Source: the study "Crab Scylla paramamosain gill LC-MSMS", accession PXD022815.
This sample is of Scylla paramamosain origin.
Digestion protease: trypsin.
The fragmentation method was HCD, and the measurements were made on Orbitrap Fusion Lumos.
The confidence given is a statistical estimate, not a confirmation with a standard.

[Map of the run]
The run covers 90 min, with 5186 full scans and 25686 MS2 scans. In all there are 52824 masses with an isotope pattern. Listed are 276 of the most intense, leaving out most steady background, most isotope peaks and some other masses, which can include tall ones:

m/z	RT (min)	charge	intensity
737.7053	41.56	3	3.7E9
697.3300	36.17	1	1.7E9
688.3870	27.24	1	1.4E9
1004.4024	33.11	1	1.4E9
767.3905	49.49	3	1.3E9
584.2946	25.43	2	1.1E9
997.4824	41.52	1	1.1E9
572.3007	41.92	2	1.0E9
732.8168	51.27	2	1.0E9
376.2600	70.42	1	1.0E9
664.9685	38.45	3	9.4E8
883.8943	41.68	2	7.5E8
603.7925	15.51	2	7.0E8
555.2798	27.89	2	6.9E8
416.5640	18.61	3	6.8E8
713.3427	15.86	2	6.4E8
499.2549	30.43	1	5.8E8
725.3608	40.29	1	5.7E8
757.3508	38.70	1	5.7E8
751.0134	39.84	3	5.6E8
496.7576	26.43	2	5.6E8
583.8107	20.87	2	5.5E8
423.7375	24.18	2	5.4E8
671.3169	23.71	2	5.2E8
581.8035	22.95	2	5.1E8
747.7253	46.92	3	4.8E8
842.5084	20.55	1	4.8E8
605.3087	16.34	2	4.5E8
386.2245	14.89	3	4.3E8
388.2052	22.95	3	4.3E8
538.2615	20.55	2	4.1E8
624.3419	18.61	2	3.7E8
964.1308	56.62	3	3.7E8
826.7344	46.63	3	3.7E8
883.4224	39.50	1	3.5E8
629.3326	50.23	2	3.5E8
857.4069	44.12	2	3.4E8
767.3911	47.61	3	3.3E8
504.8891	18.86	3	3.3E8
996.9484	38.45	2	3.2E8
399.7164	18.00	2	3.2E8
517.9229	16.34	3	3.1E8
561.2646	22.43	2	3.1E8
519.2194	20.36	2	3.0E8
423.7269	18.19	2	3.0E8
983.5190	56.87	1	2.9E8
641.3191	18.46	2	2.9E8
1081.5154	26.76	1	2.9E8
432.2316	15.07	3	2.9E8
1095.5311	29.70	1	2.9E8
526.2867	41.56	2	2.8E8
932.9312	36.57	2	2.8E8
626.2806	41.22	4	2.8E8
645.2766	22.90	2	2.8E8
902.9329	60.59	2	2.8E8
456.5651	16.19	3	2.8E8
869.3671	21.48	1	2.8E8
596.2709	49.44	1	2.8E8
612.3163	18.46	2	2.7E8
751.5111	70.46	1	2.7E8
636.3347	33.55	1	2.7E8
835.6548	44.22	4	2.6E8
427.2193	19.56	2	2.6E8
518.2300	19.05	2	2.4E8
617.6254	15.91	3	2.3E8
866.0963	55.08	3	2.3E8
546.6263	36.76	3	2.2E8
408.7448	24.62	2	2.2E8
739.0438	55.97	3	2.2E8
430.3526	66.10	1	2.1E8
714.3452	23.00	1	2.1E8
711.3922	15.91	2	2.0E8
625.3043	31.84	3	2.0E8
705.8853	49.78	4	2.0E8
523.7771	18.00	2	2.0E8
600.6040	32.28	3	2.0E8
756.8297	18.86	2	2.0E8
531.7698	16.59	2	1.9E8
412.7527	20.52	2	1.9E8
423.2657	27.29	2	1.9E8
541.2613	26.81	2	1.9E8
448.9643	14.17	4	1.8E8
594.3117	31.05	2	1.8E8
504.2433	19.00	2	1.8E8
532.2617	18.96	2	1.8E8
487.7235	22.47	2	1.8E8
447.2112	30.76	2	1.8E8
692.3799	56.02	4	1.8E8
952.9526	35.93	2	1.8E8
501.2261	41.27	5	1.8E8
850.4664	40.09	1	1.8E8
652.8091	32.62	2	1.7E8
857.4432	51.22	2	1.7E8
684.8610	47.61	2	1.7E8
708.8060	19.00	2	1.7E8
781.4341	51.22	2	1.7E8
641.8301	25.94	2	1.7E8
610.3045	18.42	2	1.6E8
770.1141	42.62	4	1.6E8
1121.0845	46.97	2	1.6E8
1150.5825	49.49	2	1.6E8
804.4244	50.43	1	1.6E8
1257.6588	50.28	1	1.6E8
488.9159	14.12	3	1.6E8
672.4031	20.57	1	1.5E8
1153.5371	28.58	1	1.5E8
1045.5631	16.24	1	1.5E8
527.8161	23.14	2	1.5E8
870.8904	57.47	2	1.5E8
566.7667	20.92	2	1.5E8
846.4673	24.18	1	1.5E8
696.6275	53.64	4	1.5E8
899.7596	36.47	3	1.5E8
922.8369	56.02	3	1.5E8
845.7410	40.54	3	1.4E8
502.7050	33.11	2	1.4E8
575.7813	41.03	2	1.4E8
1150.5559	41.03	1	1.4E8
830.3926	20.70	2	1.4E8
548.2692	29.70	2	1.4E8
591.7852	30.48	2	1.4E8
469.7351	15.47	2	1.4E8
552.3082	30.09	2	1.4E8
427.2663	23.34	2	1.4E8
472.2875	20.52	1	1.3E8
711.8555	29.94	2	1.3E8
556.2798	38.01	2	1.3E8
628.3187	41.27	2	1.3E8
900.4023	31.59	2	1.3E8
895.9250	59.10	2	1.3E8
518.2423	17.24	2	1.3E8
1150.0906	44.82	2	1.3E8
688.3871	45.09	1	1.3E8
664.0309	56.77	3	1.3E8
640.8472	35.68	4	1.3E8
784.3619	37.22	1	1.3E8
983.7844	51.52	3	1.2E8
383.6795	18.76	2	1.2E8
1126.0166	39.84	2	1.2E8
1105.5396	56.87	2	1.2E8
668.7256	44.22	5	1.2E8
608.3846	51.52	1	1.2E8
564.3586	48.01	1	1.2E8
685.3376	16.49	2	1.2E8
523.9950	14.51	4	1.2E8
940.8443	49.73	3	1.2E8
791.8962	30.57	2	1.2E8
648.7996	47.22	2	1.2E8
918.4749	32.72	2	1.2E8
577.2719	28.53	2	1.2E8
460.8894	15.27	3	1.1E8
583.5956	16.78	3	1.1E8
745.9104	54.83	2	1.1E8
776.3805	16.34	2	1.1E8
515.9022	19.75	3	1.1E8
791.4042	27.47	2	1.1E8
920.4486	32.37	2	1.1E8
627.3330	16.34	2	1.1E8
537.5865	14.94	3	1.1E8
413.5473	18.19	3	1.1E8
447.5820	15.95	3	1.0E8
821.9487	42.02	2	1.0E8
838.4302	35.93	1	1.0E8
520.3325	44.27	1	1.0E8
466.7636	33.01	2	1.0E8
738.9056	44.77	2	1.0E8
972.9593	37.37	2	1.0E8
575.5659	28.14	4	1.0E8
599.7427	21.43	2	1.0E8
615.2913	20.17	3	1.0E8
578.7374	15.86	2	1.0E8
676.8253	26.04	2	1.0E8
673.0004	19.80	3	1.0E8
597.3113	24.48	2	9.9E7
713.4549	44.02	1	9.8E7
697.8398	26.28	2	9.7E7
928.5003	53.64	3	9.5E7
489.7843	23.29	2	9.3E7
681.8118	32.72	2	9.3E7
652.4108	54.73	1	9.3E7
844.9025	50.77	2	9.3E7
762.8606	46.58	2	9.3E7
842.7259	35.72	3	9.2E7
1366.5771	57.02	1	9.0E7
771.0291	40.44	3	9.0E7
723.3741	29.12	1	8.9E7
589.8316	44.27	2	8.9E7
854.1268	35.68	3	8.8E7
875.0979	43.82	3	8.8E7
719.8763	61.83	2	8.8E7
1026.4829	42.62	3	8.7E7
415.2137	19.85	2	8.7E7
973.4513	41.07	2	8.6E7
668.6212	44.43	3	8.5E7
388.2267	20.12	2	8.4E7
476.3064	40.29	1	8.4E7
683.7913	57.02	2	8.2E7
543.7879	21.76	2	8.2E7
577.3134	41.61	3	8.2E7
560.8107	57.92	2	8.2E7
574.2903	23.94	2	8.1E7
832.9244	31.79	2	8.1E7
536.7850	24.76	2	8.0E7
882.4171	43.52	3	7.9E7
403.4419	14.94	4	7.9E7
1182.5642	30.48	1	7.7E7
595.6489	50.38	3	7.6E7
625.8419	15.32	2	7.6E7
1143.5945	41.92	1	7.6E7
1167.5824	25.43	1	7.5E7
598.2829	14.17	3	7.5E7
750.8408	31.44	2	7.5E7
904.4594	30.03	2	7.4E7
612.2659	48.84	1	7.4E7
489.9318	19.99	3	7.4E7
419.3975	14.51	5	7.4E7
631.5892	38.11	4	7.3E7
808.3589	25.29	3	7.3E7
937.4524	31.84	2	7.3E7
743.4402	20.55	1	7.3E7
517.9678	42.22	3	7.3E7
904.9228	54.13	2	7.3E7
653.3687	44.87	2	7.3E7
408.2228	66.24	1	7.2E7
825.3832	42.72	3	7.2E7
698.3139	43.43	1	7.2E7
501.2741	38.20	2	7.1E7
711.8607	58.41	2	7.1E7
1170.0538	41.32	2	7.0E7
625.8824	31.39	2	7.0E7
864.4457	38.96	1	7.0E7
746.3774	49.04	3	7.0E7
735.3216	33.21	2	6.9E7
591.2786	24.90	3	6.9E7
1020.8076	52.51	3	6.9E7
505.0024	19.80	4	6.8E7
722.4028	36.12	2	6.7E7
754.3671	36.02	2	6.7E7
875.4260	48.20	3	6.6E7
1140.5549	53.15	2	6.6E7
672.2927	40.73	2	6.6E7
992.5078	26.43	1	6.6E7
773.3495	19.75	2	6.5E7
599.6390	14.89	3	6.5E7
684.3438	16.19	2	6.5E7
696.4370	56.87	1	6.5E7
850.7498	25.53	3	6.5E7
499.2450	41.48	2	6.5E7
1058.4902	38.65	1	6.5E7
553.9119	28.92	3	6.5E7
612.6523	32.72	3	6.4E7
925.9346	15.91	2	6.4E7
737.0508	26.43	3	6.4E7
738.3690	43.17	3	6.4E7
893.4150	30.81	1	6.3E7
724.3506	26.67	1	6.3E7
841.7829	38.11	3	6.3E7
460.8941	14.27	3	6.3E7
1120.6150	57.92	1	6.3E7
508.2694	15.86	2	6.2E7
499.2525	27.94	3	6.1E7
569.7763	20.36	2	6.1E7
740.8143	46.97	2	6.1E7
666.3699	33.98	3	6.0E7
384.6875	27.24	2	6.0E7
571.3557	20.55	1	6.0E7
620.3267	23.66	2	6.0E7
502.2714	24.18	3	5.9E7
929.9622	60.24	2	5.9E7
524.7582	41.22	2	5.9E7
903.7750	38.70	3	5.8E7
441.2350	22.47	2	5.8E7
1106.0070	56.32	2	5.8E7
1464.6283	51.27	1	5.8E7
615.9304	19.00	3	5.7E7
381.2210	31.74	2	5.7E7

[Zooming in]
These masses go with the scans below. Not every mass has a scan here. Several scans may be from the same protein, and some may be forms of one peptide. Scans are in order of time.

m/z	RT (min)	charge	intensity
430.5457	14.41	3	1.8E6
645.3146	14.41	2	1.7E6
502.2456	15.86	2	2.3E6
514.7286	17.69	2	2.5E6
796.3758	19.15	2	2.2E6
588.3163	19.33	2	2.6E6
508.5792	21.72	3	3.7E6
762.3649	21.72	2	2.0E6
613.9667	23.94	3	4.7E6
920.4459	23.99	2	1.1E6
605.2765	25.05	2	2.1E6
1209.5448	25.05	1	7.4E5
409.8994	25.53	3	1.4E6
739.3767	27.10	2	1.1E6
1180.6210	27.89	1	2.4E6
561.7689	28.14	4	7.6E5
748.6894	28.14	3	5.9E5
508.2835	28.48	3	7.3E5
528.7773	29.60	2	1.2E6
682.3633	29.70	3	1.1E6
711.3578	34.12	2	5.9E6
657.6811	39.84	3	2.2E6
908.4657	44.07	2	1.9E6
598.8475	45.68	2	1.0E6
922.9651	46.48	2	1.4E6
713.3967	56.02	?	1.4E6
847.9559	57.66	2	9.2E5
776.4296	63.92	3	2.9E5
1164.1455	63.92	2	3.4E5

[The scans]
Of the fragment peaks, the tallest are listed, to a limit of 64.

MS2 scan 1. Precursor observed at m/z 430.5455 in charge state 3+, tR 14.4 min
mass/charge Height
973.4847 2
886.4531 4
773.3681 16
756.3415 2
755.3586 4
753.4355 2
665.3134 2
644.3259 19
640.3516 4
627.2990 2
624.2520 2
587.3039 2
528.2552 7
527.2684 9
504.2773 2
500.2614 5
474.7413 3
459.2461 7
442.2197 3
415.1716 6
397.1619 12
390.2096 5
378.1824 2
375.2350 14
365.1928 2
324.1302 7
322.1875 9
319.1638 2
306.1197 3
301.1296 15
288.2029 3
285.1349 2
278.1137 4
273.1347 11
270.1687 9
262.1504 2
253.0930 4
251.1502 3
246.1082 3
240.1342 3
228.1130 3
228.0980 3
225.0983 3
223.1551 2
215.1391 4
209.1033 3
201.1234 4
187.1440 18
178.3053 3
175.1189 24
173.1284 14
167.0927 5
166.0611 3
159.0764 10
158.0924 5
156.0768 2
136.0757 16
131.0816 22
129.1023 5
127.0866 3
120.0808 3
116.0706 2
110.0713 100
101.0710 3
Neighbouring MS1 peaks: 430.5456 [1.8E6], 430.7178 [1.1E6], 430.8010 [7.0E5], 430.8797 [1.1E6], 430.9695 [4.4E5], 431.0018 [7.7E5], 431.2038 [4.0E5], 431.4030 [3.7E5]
Matches:
  SATGSLEGQHFR - 99%
Fragment ions: H immonium = 110.0713, y1 = 175.1189, a2 = 131.0816, y5 = 644.3259, y6 = 773.3681, int(SL-CO) = 173.1284, b2 = 159.0764, y2 = 322.1875, y3 = 459.2461, y1-NH3 = 158.0924, y6-H2O = 755.3586, y7 = 886.4531, int(SL) = 201.1234, Q immonium = 101.0710, F immonium = 120.0808, int(TGS) = 246.1082, int(TGS-H2O) = 228.0980, y3-NH3 = 442.2197, int(HF) = 285.1349, y5-NH3 = 627.2990, y6-H2O++ = 378.1824, y4 = 587.3039, y6-NH3 = 756.3415, y8 = 973.4847

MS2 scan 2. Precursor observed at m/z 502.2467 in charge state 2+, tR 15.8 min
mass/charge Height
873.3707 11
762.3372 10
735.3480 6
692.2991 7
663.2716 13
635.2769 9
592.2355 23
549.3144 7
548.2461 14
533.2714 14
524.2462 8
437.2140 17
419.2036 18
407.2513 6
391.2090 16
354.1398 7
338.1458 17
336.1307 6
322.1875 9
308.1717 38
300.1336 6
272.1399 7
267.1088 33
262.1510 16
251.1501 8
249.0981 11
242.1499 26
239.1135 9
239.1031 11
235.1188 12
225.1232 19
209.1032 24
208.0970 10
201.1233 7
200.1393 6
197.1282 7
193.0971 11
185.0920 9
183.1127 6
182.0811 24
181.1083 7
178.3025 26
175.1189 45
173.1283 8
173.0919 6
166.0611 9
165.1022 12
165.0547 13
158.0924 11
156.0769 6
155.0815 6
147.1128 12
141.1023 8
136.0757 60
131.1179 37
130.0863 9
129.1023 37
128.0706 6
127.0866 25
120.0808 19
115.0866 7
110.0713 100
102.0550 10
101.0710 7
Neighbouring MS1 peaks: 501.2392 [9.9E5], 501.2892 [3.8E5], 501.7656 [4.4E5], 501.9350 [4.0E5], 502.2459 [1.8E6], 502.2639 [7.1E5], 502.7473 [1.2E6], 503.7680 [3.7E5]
Matches:
  LQVAHESGY - 99%
Fragment ions: H immonium = 110.0713, Y immonium = 136.0757, int(VAH) = 308.1717, b2 = 242.1499, y1 = 182.0811, y5 = 592.2355, b2-NH3 = 225.1232, int(AHE) = 338.1458, int(VAHE) = 437.2140, y6 = 663.2716, y2 = 239.1031, y8-NH3 = 873.3707, y7 = 762.3372, E immonium = 102.0550, b5 = 549.3144, Q immonium = 101.0710, int(HES) = 354.1398, int(HES-H2O) = 336.1307

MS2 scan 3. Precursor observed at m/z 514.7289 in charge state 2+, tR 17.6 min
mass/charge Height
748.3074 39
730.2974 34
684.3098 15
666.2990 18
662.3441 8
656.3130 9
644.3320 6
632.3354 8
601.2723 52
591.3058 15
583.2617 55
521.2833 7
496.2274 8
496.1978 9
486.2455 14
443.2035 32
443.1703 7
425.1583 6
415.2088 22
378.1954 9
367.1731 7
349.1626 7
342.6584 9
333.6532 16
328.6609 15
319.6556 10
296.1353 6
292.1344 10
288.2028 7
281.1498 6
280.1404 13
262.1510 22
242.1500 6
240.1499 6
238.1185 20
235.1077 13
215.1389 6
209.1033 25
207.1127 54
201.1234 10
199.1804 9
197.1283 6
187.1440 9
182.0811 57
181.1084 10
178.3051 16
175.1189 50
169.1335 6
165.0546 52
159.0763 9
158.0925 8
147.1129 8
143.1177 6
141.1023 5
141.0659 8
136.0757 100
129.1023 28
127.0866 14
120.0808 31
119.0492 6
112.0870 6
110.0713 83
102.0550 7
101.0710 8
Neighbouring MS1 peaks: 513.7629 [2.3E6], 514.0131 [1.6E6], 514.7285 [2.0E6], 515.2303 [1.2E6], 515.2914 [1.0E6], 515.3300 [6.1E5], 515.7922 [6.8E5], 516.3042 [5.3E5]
Matches:
  SFAHASM(ox)VY - 99%
Fragment ions: Y immonium = 136.0757, H immonium = 110.0713, y1 = 182.0811, b6-H2O = 583.2617, a2 = 207.1127, b6 = 601.2723, b7 = 748.3074, b7-H2O = 730.2974, b4 = 443.2035, F immonium = 120.0808, int(AH) = 209.1033, a4 = 415.2088, b7-CH4SO = 684.3098, int(AHA) = 280.1404, b2 = 235.1077, b6-H2O++ = 292.1344, int(AH-CO) = 181.1084, int(AS) = 159.0763, int(AS-H2O) = 141.0659, b5-H2O = 496.2274, int(AHAS) = 367.1731, int(HASM(ox)) = 443.1703, y2 = 281.1498, int(HAS) = 296.1353

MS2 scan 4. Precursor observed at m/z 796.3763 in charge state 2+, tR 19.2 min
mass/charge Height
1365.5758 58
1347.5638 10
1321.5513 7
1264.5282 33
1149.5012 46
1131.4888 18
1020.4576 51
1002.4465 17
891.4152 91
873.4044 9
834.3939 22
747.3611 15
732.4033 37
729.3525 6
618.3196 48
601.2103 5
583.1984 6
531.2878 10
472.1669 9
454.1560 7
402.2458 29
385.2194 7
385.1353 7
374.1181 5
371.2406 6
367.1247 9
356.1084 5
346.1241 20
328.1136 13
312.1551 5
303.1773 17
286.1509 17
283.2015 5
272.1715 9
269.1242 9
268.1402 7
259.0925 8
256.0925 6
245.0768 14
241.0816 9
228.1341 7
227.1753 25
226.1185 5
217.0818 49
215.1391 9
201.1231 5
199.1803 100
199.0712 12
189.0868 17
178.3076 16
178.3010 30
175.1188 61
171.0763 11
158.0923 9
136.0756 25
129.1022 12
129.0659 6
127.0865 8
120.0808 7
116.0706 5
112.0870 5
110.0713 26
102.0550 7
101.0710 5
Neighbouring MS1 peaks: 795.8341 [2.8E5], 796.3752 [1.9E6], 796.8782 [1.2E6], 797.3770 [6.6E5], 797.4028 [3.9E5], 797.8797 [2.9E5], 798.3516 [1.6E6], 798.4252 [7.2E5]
Matches:
  LITDEEGSESEVQR - 99%
Fragment ions: a2 = 199.1803, y8 = 891.4152, y1 = 175.1188, y12 = 1365.5758, y9 = 1020.4576, int(TD) = 217.0818, y5 = 618.3196, y10 = 1149.5012, y11 = 1264.5282, y3 = 402.2458, b2 = 227.1753, y7 = 834.3939, int(TDE) = 346.1241, y10-H2O = 1131.4888, y2 = 303.1773, y2-NH3 = 286.1509, int(TD-CO) = 189.0868, y9-H2O = 1002.4465, y6 = 747.3611, int(DE) = 245.0768, int(TDE-H2O) = 328.1136, int(TD-H2O) = 199.0712, y12-H2O = 1347.5638, y4 = 531.2878, y1-NH3 = 158.0923, y8-H2O = 873.4044, int(EE-H2O) = 241.0816, int(IT) = 215.1391, int(EE) = 259.0925, int(VQ) = 228.1341, E immonium = 102.0550, y3-NH3 = 385.2194, y6-H2O = 729.3525, R-NH3 immonium = 112.0870, int(DEE) = 374.1181, int(DEE-H2O) = 356.1084, Q immonium = 101.0710

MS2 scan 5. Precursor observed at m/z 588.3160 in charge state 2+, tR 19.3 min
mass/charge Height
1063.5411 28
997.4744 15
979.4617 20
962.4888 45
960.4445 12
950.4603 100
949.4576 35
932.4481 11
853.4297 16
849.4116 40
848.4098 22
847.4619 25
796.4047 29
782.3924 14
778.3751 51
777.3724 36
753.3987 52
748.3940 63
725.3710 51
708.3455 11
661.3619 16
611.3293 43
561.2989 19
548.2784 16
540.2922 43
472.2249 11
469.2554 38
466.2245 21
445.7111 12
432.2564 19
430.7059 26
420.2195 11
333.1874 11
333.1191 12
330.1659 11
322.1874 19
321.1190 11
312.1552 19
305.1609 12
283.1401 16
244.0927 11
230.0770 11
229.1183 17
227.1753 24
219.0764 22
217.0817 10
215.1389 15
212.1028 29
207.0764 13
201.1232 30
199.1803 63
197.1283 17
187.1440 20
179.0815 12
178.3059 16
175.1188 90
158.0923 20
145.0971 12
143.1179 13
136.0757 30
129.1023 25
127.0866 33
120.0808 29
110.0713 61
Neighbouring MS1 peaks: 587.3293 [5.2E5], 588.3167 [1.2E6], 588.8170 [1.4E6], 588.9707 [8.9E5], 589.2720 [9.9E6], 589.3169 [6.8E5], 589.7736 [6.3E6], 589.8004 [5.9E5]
Matches:
  LLTASEEVASR - 99%
Fragment ions: y1 = 175.1188, a2 = 199.1803, y7 = 777.3724, y9 = 949.4576, b2 = 227.1753, y8 = 848.4098, y9-H2O++ = 466.2245, y1-NH3 = 158.0923, y4 = 432.2564, y5 = 561.2989, y3 = 333.1874
Probably co-isolated: LTDVSLQGSTR [z=2] - b2 = 215.1389, b3 = 330.1659, y4 = 420.2195, y5 = 548.2784, y6 = 661.3619, y7 = 748.3940, y8 = 847.4619, y9 = 962.4888, y10 = 1063.5411

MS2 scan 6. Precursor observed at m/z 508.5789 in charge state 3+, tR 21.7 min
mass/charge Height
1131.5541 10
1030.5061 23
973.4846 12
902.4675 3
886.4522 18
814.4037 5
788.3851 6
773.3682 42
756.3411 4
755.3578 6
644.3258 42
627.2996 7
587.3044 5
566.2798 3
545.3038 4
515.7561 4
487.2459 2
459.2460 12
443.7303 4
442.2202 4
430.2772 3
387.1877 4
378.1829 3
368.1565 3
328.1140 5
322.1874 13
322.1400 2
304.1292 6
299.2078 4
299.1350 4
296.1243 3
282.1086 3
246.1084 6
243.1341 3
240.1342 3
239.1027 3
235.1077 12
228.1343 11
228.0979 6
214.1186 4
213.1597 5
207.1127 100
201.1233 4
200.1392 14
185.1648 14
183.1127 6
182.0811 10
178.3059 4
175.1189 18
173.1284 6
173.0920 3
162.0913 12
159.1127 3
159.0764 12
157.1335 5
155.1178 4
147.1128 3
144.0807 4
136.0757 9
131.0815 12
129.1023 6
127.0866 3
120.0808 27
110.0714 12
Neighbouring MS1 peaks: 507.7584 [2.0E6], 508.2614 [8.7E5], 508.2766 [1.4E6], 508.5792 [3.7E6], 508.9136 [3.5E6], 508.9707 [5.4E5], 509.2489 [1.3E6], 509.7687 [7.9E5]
Compared with scan 1, this peptide measures about 234.10 Da heavier. The peaks in common include scan 1's y1, y2, y3, y4, y5, y6, y7 and y8.
Matches:
  SFSATGSLEGQHFR - 99%
Fragment ions: a2 = 207.1127, y5 = 644.3258, y6 = 773.3682, F immonium = 120.0808, y9 = 1030.5061, y7 = 886.4522, y1 = 175.1189, y2 = 322.1874, b2 = 235.1077, y3 = 459.2460, int(SA) = 159.0764, int(SA-CO) = 131.0815, y8 = 973.4846, H immonium = 110.0714, y10 = 1131.5541, y5-NH3 = 627.2996, int(SL-CO) = 173.1284, int(TGS) = 246.1084, y6-H2O = 755.3578, b3-H2O = 304.1292, int(SL-H2O) = 183.1127, int(TGS-H2O) = 228.0979, y4 = 587.3044, y3-NH3 = 442.2202, y9++ = 515.7561, y6-NH3 = 756.3411, y6++ = 387.1877, int(SL) = 201.1233, y7++ = 443.7303, y6-H2O++ = 378.1829, y10++ = 566.2798, int(LE) = 243.1341, int(AT) = 173.0920, b3 = 322.1400, y8++ = 487.2459

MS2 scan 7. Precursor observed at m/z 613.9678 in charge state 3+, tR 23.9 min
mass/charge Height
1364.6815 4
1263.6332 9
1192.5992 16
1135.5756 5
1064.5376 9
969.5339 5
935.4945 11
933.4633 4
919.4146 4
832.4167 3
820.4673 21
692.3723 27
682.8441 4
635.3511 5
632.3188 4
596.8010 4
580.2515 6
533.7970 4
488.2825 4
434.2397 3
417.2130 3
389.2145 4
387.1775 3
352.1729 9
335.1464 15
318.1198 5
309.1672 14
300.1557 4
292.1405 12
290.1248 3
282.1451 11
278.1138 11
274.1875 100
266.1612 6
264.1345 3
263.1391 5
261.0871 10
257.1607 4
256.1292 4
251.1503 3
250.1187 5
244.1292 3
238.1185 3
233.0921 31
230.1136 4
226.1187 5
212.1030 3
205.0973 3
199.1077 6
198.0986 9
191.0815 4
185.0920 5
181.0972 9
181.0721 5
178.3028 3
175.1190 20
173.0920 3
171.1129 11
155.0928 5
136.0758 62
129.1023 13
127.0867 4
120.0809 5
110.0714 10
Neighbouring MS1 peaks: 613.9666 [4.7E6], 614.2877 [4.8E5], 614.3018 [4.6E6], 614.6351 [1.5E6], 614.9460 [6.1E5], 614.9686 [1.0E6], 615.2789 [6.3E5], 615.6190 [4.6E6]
Matches:
  YNPTTAGAEDKGFVDVR - 99%
Fragment ions: y2 = 274.1875, Y immonium = 136.0758, y6 = 692.3723, y7 = 820.4673, y1 = 175.1190, y11 = 1192.5992, int(PT-CO) = 171.1129, y8 = 935.4945, int(PTT-H2O) = 282.1451, b2 = 278.1138, b2-NH3 = 261.0871, y12 = 1263.6332, y9 = 1064.5376, int(PT-H2O) = 181.0972, int(PT) = 199.1077, F immonium = 120.0809, y5 = 635.3511, y10 = 1135.5756, a2 = 250.1187, y13 = 1364.6815, y3 = 389.2145, int(TAG) = 230.1136, y11++ = 596.8010, y2-NH3 = 257.1607, y12++ = 632.3188, y4 = 488.2825, int(PTT) = 300.1557, y13++ = 682.8441, int(TA) = 173.0920, int(DK) = 244.1292, int(NP) = 212.1030, int(GF) = 205.0973

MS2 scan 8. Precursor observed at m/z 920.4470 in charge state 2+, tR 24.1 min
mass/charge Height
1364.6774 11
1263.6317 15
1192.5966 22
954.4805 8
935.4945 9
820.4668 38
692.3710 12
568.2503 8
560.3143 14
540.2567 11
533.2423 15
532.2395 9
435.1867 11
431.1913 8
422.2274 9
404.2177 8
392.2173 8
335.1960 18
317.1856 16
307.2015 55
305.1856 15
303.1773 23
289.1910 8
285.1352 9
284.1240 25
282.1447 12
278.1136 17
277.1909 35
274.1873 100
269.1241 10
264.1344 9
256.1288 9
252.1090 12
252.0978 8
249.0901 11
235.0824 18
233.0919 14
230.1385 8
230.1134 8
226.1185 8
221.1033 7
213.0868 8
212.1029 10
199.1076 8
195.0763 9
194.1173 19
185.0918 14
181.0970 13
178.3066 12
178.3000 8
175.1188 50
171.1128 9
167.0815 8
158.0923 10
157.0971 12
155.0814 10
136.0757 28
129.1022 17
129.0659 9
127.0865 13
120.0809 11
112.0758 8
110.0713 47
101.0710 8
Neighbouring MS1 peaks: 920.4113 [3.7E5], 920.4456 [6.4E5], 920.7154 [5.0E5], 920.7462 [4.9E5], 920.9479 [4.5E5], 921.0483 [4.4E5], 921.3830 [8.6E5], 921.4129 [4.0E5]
Same neutral mass as scan 7, at another charge and at about the same time. The peaks in common include that scan's y1, y2, y6, y7, y8, y11, y12 and y13.
Matches:
  YNPTTAGAEDKGFVDVR - 99%
Fragment ions: y2 = 274.1873, y1 = 175.1188, y7 = 820.4668, Y immonium = 136.0757, y11 = 1192.5966, b2 = 278.1136, y12 = 1263.6317, y6 = 692.3710, y13 = 1364.6774, F immonium = 120.0809, int(TAG-H2O) = 212.1029, y1-NH3 = 158.0923, y8 = 935.4945, int(TAG) = 230.1134

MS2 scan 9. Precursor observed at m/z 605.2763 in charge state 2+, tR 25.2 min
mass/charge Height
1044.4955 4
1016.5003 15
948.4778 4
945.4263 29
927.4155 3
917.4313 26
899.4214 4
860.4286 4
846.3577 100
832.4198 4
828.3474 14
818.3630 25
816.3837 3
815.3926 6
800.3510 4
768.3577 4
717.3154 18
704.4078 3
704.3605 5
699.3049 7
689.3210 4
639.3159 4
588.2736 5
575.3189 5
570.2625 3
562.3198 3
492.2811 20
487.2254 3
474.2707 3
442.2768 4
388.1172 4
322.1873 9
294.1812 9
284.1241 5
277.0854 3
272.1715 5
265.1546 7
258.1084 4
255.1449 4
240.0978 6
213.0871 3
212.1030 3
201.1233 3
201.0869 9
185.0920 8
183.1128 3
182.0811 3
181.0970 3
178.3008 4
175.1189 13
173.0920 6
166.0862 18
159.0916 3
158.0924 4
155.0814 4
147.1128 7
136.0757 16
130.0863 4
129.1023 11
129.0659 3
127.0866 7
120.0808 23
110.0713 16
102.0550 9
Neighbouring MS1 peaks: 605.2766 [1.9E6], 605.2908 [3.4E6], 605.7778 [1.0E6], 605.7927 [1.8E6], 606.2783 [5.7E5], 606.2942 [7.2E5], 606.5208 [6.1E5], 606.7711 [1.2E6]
Matches:
  (ac)-AAEQEM(ox)PTFK - 90%
Fragment ions: F immonium = 120.0808, y4 = 492.2811, y1-H2O = 129.1023, E immonium = 102.0550, y2 = 294.1812, b2 = 185.0920, y1 = 147.1128, y6-CH4SO = 704.3605, y5-CH4SO = 575.3189, y7-CH4SO = 832.4198, y1-NH3 = 130.0863, y5 = 639.3159, y6 = 768.3577, y4-H2O = 474.2707

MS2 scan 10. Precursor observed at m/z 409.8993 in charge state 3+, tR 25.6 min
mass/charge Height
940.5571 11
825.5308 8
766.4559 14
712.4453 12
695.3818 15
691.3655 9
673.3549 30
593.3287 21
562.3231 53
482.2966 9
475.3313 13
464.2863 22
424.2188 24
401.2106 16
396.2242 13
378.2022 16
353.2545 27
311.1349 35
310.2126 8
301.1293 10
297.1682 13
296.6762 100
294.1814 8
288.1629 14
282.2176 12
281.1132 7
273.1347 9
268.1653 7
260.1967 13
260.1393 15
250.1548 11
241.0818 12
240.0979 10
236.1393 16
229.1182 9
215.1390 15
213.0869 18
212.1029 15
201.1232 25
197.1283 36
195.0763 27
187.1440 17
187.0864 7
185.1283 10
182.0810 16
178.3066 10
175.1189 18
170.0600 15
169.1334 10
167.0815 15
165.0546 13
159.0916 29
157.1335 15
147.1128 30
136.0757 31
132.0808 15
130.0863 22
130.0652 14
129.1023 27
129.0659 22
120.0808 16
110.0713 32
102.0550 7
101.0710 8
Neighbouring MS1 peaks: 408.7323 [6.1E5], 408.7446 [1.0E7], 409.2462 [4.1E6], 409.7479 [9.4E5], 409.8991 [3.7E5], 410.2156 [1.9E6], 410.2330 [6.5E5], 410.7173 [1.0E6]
Matches:
  TWDLVRPNVK - 90%
Fragment ions: y1 = 147.1128, W immonium = 159.0916, y1-H2O = 129.1023, y1-NH3 = 130.0863, a2 = 260.1393, y6 = 712.4453, y8 = 940.5571, y7 = 825.5308

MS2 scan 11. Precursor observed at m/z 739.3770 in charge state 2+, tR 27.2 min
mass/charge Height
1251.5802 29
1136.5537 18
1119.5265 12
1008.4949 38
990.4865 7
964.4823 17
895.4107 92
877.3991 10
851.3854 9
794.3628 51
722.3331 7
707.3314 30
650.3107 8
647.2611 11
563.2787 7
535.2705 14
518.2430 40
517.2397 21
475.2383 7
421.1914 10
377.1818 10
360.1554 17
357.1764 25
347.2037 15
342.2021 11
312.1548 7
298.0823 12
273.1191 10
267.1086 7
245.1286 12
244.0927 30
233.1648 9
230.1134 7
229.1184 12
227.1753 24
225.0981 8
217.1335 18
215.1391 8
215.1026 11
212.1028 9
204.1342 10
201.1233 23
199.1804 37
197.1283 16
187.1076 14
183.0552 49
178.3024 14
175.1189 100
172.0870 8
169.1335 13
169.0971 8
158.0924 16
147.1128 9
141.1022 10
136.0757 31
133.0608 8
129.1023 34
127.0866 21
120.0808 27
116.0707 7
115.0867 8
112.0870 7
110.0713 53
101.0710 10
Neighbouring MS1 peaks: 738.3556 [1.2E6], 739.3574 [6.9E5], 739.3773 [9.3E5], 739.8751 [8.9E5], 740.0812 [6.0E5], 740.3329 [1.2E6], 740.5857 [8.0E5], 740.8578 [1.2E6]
Matches:
  ILDQLTSGSSEATR - 99%
Fragment ions: y1 = 175.1189, y9 = 895.4107, y8 = 794.3628, y10 = 1008.4949, a2 = 199.1804, y7 = 707.3314, int(DQ) = 244.0927, y12 = 1251.5802, int(LDQ) = 357.1764, b2 = 227.1753, int(LD-CO) = 201.1233, y11 = 1136.5537, y1-NH3 = 158.0924, int(LT-H2O) = 197.1283, y3 = 347.2037, y11-NH3 = 1119.5265, int(LD) = 229.1184, b3 = 342.2021, y9-H2O = 877.3991, Q immonium = 101.0710, int(LT) = 215.1391, y6 = 650.3107, R-NH3 immonium = 112.0870, y10-H2O = 990.4865, y5 = 563.2787

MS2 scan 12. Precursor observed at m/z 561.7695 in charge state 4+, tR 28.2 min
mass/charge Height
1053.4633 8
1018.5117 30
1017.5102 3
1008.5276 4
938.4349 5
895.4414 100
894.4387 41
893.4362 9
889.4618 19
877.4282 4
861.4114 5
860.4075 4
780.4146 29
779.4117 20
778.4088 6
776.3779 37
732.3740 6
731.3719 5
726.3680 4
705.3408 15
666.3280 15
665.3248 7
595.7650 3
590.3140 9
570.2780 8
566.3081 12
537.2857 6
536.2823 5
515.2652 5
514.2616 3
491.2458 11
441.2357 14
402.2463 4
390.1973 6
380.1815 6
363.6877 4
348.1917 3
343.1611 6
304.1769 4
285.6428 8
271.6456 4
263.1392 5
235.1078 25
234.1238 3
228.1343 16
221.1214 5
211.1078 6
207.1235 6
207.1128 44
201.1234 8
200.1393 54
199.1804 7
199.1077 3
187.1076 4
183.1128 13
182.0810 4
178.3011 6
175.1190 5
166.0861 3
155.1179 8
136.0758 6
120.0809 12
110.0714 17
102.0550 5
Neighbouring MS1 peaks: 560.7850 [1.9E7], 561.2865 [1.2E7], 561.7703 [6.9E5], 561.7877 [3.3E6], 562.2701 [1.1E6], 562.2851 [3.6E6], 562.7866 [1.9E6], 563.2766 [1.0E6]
Matches:
  RFHEVGLSGAHDQEDFRPF - 90%
Fragment ions: H immonium = 110.0714, b3 = 441.2357, y4 = 566.3081, F immonium = 120.0809, b4++ = 285.6428, y8 = 1053.4633, b4 = 570.2780, E immonium = 102.0550, y2 = 263.1392, b3++ = 221.1214, y7 = 938.4349, b2 = 304.1769, b6 = 726.3680, b6++ = 363.6877, y1 = 166.0861, y9++ = 595.7650

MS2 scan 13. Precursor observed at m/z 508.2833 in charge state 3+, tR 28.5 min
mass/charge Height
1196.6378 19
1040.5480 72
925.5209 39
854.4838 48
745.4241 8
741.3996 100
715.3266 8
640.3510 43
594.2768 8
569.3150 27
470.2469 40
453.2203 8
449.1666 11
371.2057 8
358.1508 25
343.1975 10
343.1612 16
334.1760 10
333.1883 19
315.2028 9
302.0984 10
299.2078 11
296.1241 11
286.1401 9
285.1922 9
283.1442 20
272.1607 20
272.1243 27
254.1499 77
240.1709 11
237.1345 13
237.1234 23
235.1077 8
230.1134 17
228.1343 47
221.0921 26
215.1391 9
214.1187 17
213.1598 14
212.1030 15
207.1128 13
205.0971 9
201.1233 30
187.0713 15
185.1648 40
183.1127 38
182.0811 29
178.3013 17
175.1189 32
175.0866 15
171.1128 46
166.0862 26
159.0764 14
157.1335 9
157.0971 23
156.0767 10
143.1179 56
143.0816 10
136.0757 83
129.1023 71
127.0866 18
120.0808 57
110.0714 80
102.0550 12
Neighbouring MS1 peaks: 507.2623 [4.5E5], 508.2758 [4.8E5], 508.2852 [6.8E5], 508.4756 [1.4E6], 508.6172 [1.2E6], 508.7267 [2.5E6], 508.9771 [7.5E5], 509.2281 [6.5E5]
Matches:
  VAGVGVDALTAVHGTR - 99%
Fragment ions: y7 = 741.3996, H immonium = 110.0714, int(TAV-H2O) = 254.1499, y10 = 1040.5480, int(GV-CO) = 129.1023, a2 = 143.1179, y8 = 854.4838, b3 = 228.1343, b2 = 171.1128, y6 = 640.3510, y4 = 470.2469, y9 = 925.5209, y1 = 175.1189, y5 = 569.3150, int(GVD) = 272.1243, int(GV) = 157.0971, int(TAV) = 272.1607, y3 = 333.1883, y12 = 1196.6378, int(GVG) = 214.1187, int(GVDA) = 343.1612, int(DA) = 187.0713, int(GT) = 159.0764, int(VH) = 237.1345, int(VDA) = 286.1401, int(LT) = 215.1391, y7++ = 371.2057, y4-NH3 = 453.2203

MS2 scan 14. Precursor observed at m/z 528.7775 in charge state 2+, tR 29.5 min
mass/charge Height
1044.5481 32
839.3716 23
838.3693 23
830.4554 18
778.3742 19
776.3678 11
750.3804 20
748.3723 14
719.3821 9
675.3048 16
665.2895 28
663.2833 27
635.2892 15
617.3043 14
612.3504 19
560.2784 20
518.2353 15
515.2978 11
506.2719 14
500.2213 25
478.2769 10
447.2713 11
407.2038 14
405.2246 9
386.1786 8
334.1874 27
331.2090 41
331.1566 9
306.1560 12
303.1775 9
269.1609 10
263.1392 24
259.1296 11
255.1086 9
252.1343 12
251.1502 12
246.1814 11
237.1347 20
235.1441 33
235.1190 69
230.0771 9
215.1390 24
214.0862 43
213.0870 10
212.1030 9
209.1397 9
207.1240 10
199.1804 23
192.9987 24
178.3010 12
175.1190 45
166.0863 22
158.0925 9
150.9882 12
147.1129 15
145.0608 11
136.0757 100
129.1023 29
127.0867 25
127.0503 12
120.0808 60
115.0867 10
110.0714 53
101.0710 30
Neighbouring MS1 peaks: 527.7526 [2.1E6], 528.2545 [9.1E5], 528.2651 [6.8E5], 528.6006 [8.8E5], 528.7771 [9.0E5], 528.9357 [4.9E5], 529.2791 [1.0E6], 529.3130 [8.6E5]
Matches:
  GSQTAPHVLF - 85%
Fragment ions: F immonium = 120.0808, H immonium = 110.0714, Q immonium = 101.0710, y1 = 166.0863, y5 = 612.3504, b2-H2O = 127.0503, y4 = 515.2978, b2 = 145.0608, b3-H2O = 255.1086, b7-H2O++ = 331.1566

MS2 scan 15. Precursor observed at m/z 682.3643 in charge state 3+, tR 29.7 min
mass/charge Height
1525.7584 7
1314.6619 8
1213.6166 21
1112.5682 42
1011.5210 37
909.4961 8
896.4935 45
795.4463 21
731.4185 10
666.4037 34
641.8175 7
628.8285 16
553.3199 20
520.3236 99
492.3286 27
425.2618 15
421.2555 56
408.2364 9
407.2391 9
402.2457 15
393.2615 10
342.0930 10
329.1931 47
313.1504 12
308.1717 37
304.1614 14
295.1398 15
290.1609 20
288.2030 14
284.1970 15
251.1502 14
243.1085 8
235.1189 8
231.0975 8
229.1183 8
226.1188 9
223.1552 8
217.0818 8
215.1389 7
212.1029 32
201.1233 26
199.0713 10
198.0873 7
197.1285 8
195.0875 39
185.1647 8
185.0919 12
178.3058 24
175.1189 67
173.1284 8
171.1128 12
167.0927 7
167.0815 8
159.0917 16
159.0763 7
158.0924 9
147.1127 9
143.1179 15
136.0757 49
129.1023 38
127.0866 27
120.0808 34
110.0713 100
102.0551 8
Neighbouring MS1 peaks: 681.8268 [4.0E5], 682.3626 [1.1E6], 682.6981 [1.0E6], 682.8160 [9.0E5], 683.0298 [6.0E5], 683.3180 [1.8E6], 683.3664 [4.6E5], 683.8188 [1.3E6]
Matches:
  HGLLVPNTTTDTELQHLR - 99%
Fragment ions: H immonium = 110.0713, b5 = 520.3236, y1 = 175.1189, b4 = 421.2555, y7 = 896.4935, y9 = 1112.5682, b2 = 195.0875, b3 = 308.1717, y8 = 1011.5210, y5 = 666.4037, int(PN) = 212.1029, a5 = 492.3286, y6 = 795.4463, y10 = 1213.6166, b3-H2O = 290.1609, y4 = 553.3199, int(GL-CO) = 143.1179, y3 = 425.2618, int(PNT-H2O) = 295.1398, int(GLL) = 284.1970, y2 = 288.2030, int(HL) = 251.1502, int(PNT) = 313.1504, int(GL) = 171.1128, b7 = 731.4185, int(TD-H2O) = 199.0713, a4 = 393.2615, y3-NH3 = 408.2364, y1-NH3 = 158.0924, int(TD) = 217.0818, y11 = 1314.6619, int(HL-CO) = 223.1552, int(VP) = 197.1285, E immonium = 102.0551, int(TE) = 231.0975, a2 = 167.0927, y13 = 1525.7584

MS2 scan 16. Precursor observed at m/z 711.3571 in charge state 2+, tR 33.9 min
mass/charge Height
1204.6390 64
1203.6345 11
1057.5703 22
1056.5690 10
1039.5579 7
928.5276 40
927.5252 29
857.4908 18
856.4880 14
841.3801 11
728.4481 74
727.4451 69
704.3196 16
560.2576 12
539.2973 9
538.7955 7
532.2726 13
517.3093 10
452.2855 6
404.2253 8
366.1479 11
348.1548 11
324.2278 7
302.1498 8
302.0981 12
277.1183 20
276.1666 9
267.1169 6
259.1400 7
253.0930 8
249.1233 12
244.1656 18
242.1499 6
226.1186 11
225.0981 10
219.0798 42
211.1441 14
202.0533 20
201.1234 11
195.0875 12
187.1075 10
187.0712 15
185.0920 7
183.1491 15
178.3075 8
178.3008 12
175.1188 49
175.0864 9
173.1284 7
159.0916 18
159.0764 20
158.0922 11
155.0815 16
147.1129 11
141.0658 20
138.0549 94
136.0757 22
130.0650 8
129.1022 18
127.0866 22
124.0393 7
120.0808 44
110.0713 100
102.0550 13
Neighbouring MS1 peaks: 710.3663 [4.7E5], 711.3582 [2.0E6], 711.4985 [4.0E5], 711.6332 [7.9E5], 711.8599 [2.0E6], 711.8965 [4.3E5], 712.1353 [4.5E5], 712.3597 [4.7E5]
Matches:
  AM(ox)FEAEPILQTR - 99%
Fragment ions: y6 = 727.4451, y1 = 175.1188, F immonium = 120.0808, b2 = 219.0798, y8 = 927.5252, b2-CH4SO = 155.0815, y7 = 856.4880, E immonium = 102.0550, b3 = 366.1479, y10 = 1203.6345, y1-NH3 = 158.0922, int(FEA) = 348.1548, y9 = 1056.5690, y4 = 517.3093, y2 = 276.1666, y3 = 404.2253, b3-CH4SO = 302.1498, int(PIL) = 324.2278, y2-NH3 = 259.1400, int(PILQ) = 452.2855

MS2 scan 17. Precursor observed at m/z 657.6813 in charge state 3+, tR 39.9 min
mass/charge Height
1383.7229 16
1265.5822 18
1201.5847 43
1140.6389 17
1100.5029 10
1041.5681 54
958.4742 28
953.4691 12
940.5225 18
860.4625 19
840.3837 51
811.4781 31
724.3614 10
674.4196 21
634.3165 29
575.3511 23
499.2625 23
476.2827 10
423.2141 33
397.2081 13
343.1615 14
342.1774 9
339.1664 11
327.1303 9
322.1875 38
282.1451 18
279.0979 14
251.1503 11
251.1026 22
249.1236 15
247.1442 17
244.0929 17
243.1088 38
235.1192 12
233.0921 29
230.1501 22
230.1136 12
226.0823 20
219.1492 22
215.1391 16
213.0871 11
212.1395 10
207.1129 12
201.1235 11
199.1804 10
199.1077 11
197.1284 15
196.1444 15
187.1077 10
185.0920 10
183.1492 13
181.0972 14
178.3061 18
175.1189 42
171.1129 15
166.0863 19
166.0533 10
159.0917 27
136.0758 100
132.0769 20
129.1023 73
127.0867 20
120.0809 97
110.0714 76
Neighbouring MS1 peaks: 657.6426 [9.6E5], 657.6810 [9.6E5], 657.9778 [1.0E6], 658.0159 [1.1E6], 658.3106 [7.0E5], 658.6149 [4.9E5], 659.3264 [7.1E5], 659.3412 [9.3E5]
Matches:
  NQVFVDQVTEHVVTVTR - 99%
Fragment ions: F immonium = 120.0809, H immonium = 110.0714, y9 = 1041.5681, y1 = 175.1189, b2 = 243.1088, y7 = 811.4781, y5 = 575.3511, y6 = 674.4196, b2-NH3 = 226.0823, y8 = 940.5225, y10 = 1140.6389, y12 = 1383.7229, int(VDQ) = 343.1615, y4 = 476.2827, b3 = 342.1774

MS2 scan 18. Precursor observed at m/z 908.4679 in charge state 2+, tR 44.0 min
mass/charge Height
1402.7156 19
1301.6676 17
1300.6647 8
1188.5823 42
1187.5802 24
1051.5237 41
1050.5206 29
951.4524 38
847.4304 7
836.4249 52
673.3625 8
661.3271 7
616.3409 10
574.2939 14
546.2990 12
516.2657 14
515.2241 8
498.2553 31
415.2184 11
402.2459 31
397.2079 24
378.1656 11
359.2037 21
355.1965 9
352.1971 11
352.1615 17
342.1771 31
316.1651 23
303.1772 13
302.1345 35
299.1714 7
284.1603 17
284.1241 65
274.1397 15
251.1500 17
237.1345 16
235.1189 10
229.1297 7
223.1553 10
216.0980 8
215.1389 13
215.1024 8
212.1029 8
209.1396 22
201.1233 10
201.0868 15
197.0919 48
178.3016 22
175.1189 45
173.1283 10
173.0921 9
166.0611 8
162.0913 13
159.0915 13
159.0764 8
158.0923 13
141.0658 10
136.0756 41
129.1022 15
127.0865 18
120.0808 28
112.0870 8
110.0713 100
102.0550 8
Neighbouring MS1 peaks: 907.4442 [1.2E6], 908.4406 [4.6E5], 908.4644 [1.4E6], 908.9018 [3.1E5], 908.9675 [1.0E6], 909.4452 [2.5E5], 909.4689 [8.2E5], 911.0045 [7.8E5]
Matches:
  (ac)-TASLTLHVDYVSQPSR - 99%
Fragment ions: H immonium = 110.0713, b3-H2O = 284.1241, y7 = 836.4249, b2-H2O = 197.0919, y1 = 175.1189, Y immonium = 136.0756, y8 = 951.4524, b3 = 302.1345, b5-H2O = 498.2553, y3-NH3 = 342.1771, y9 = 1050.5206, b4-H2O = 397.2079, y10 = 1187.5802, int(HV-CO) = 209.1396, y3 = 359.2037, int(LH) = 251.1500, int(HVD) = 352.1615, int(HV) = 237.1345, a3 = 274.1397, b5 = 516.2657, y5 = 574.2939, y1-NH3 = 158.0923, int(LT) = 215.1389, b4 = 415.2184, int(TLH) = 352.1971, int(VDY) = 378.1656, int(LH-CO) = 223.1553, int(SL-CO) = 173.1283, int(SL) = 201.1233, int(AS-H2O) = 141.0658, b2 = 215.1024, int(AS) = 159.0764, y11 = 1300.6647, y6 = 673.3625, int(HVDY) = 515.2241, int(SQ) = 216.0980, R-NH3 immonium = 112.0870

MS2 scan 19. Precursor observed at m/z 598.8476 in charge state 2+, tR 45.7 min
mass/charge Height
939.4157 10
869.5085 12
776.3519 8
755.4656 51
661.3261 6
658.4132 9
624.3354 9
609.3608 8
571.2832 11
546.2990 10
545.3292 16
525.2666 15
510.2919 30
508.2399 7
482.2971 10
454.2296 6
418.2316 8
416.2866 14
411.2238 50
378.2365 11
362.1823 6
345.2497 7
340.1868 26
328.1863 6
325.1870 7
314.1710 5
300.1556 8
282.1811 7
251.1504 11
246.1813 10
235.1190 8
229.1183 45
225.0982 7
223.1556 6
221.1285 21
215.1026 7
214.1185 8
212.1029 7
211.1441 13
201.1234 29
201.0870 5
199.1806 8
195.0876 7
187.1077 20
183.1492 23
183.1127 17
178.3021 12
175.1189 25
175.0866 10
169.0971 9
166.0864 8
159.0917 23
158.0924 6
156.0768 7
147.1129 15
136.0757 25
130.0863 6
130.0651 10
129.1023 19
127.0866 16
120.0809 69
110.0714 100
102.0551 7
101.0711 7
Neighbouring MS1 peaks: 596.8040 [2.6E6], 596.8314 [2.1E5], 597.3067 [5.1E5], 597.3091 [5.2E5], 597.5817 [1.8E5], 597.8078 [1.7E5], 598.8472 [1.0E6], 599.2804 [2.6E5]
Matches:
  LDVNPIEAVVK - 99%
Fragment ions: y7 = 755.4656, int(PIEA) = 411.2238, b2 = 229.1183, int(PIEAV) = 510.2919, a2 = 201.1234, int(PIE) = 340.1868, y1-H2O = 129.1023, y5 = 545.3292, y1 = 147.1129, y4 = 416.2866, y8 = 869.5085, y7++ = 378.2365, y2 = 246.1813, y6 = 658.4132, int(EAV) = 300.1556, int(PIEAVV) = 609.3608, y3 = 345.2497, int(NPI) = 325.1870, E immonium = 102.0551, b3 = 328.1863, y1-NH3 = 130.0863, int(NPIE) = 454.2296, int(IEA) = 314.1710

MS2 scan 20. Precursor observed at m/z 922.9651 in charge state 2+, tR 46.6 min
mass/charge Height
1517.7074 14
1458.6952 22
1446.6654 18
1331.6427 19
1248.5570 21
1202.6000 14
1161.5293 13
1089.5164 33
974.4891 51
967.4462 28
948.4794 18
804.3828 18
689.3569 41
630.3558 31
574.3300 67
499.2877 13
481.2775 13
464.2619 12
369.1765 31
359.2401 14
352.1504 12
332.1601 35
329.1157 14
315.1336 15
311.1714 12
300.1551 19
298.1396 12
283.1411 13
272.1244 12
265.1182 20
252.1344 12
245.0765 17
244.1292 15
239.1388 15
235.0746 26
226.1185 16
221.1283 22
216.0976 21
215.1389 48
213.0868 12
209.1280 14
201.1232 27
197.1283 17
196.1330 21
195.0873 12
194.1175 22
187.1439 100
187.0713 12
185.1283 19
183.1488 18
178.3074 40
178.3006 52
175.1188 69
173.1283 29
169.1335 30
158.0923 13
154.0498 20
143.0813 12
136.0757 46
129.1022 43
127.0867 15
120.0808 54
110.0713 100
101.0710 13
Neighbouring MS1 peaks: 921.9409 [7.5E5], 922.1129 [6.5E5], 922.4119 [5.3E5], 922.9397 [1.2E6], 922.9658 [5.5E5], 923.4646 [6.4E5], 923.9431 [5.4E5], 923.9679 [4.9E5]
Matches:
  TILADELDSQEAAELAR - 99%
Fragment ions: a2 = 187.1439, y1 = 175.1188, y9 = 974.4891, b2 = 215.1389, y10 = 1089.5164, y6 = 630.3558, int(LAD) = 300.1551, y12 = 1331.6427, y13 = 1446.6654, b2-H2O = 197.1283, y14 = 1517.7074, y11 = 1202.6000, y3 = 359.2401, Q immonium = 101.0710, y1-NH3 = 158.0923, int(EAA) = 272.1244

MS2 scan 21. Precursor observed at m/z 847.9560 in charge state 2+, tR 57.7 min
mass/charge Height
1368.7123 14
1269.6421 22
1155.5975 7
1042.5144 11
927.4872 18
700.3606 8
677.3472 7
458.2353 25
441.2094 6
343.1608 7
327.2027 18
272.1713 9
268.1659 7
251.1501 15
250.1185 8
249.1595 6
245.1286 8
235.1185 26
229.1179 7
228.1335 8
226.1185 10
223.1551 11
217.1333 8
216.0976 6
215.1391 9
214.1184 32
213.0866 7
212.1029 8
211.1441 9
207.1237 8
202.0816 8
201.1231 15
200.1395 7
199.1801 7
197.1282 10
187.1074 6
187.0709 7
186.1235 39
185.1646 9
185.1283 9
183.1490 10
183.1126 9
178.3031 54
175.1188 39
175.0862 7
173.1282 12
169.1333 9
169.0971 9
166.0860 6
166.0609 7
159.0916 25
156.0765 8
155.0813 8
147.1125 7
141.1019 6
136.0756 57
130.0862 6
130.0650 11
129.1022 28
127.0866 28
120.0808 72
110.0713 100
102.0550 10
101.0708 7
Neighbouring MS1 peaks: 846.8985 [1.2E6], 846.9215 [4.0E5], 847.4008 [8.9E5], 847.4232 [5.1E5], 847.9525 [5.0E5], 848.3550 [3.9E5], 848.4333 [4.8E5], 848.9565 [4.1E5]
Matches:
  NVLVNLDNLLEGPER - 99%
Fragment ions: y1 = 175.1188, a2 = 186.1235, b2 = 214.1184, y4 = 458.2353, y11 = 1269.6421, y8 = 927.4872, b3 = 327.2027, y12 = 1368.7123, y9 = 1042.5144, E immonium = 102.0550, y6 = 700.3606, y10 = 1155.5975, int(NLD) = 343.1608, y4-NH3 = 441.2094

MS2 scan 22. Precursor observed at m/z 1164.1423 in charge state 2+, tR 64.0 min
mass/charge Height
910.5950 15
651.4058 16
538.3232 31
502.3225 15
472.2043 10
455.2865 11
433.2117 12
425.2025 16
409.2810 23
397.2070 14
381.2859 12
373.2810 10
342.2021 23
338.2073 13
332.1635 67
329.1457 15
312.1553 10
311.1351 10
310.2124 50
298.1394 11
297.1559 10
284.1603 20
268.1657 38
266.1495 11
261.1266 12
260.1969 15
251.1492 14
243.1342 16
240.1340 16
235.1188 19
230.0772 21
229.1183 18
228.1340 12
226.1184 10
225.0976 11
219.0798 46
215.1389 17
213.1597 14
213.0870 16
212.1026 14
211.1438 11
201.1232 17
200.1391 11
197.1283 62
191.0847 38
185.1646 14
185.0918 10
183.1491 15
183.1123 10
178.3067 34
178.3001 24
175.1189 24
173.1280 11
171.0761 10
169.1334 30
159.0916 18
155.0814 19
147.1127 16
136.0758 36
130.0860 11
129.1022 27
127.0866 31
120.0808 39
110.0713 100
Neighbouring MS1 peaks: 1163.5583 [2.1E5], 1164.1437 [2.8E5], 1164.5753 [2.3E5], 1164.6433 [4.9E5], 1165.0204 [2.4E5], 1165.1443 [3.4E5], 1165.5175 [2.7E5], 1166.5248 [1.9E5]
Matches:
  M(ox)AITSLVDNLEDVPVLVELIK - 85%
Fragment ions: b3 = 332.1635, b2 = 219.0798, a2 = 191.0847, b3-CH4SO = 268.1657, y1-H2O = 129.1022, b2-CH4SO = 155.0814, y1 = 147.1127, y8 = 910.5950, y4 = 502.3225, y2 = 260.1969, b4 = 433.2117, y1-NH3 = 130.0860, y3 = 373.2810

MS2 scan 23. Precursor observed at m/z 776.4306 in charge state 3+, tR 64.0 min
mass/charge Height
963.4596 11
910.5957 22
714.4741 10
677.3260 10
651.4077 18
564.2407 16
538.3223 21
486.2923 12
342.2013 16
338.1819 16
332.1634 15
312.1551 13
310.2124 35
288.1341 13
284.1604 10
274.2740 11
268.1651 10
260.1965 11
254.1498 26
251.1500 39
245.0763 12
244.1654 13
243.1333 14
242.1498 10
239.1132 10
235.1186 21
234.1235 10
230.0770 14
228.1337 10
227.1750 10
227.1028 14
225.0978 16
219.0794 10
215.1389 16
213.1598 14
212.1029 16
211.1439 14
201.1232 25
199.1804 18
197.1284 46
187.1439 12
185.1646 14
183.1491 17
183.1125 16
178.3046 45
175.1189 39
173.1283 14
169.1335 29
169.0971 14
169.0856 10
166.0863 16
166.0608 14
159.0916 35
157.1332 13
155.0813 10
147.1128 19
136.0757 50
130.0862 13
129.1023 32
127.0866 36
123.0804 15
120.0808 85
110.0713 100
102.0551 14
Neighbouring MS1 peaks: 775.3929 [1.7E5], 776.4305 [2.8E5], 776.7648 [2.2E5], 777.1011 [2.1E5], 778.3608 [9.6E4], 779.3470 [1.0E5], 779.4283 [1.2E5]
The same neutral mass as scan 22, at another charge and at about the same time. The peaks in common include that scan's b2, b3, y1, y2 and y8.
Matches:
  M(ox)AITSLVDNLEDVPVLVELIK - 70%
Fragment ions: y1-H2O = 129.1023, y8 = 910.5957, y1 = 147.1128, b3 = 332.1634, E immonium = 102.0551, y1-NH3 = 130.0862, y3++ = 187.1439, y2 = 260.1965, b2 = 219.0794, y6 = 714.4741, b3-CH4SO = 268.1651, b2-CH4SO = 155.0813

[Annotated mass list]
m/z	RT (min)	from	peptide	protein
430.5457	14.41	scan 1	SATGSLEGQHFR	Cathepsin L (A0AAW0V7J4)
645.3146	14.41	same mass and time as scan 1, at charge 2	SATGSLEGQHFR	Cathepsin L (A0AAW0V7J4)
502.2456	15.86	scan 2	LQVAHESGY	Glycogen debranching enzyme (A0AAW0SGA8)
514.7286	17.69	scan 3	SFAHASM(ox)VY	Isocitrate dehydrogenase [NADP] (A0AAW0T409)
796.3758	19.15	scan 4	LITDEEGSESEVQR	TGF-beta family profile domain-containing protein (A0AAW0TEZ7)
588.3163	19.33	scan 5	LLTASEEVASR	Lamin (A0AAW0SAQ6)
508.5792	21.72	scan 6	SFSATGSLEGQHFR	Cathepsin L (A0AAW0V7J4)
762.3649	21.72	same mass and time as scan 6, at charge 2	SFSATGSLEGQHFR	Cathepsin L (A0AAW0V7J4)
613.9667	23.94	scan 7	YNPTTAGAEDKGFVDVR	Cathepsin L (A0AAW0V7J4)
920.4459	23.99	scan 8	YNPTTAGAEDKGFVDVR	Cathepsin L (A0AAW0V7J4)
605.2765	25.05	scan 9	(ac)-AAEQEM(ox)PTFK	GTP-binding nuclear protein (A0AAW0SWF1)
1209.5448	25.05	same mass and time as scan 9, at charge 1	(ac)-AAEQEM(ox)PTFK	GTP-binding nuclear protein (A0AAW0SWF1)
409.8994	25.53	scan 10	TWDLVRPNVK	Globin domain-containing protein (A0AAW0U537)
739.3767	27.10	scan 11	ILDQLTSGSSEATR	Peptidase M14 domain-containing protein (A0AAW0TRR6)
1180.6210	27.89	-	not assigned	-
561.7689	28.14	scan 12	RFHEVGLSGAHDQEDFRPF	TGF-beta family profile domain-containing protein (A0AAW0TEZ7)
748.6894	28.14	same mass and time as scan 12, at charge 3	RFHEVGLSGAHDQEDFRPF	TGF-beta family profile domain-containing protein (A0AAW0TEZ7)
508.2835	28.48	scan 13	VAGVGVDALTAVHGTR	Peptidase M14 domain-containing protein (A0AAW0TRR6)
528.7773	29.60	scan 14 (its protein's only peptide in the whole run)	GSQTAPHVLF	Arp2/3 complex 34 kDa subunit (A0AAW0UVU9) (rests on one peptide)
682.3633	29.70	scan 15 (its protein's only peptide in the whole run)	HGLLVPNTTTDTELQHLR	EIF6 (rests on one peptide)
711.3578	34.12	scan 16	AM(ox)FEAEPILQTR	Globin domain-containing protein (A0AAW0U537)
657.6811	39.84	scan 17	NQVFVDQVTEHVVTVTR	Glycogen debranching enzyme (A0AAW0SGA8)
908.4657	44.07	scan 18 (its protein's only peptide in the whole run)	(ac)-TASLTLHVDYVSQPSR	Uncharacterized protein (A0AAW0U6N3) (rests on one peptide)
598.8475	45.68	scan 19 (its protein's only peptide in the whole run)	LDVNPIEAVVK	Phosphonoacetaldehyde hydrolase (A0AAW0SXM9) (rests on one peptide)
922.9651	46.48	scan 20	TILADELDSQEAAELAR	TGF-beta family profile domain-containing protein (A0AAW0TEZ7)
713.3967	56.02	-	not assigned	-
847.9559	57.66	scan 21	NVLVNLDNLLEGPER	Formimidoyltransferase-cyclodeaminase (A0AAW0SUM1)
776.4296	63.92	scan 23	M(ox)AITSLVDNLEDVPVLVELIK (uncertain)	Globin domain-containing protein (A0AAW0U537), if the peptide is right
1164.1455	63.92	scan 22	M(ox)AITSLVDNLEDVPVLVELIK	Globin domain-containing protein (A0AAW0U537)

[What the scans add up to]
- Scans 1, 6, 7 and 8: 3 peptides of Cathepsin L (O3P69_002288, A0AAW0V7J4). These scans cover residues 157-170 and 230-246 of its 348 residues.
- Scans 2 and 17: 2 peptides of Glycogen debranching enzyme (O3P69_011987, A0AAW0SGA8). These scans cover residues 625-633 and 1211-1227 of its 1964 residues.
- Scans 4, 12 and 20: 3 peptides of TGF-beta family profile domain-containing protein (O3P69_010764, A0AAW0TEZ7). These scans cover residues 44-60, 184-197 and 241-259 of its 368 residues.
- Scans 10, 16 and 22: 3 peptides of Globin domain-containing protein (O3P69_006682, A0AAW0U537). These scans cover residues 53-62, 71-82 and 110-130 of its 190 residues. Scan 23 may belong here too.
- Scans 11 and 13: 2 peptides of Peptidase M14 domain-containing protein (O3P69_008811, A0AAW0TRR6). These scans cover residues 186-199 and 322-337 of its 592 residues.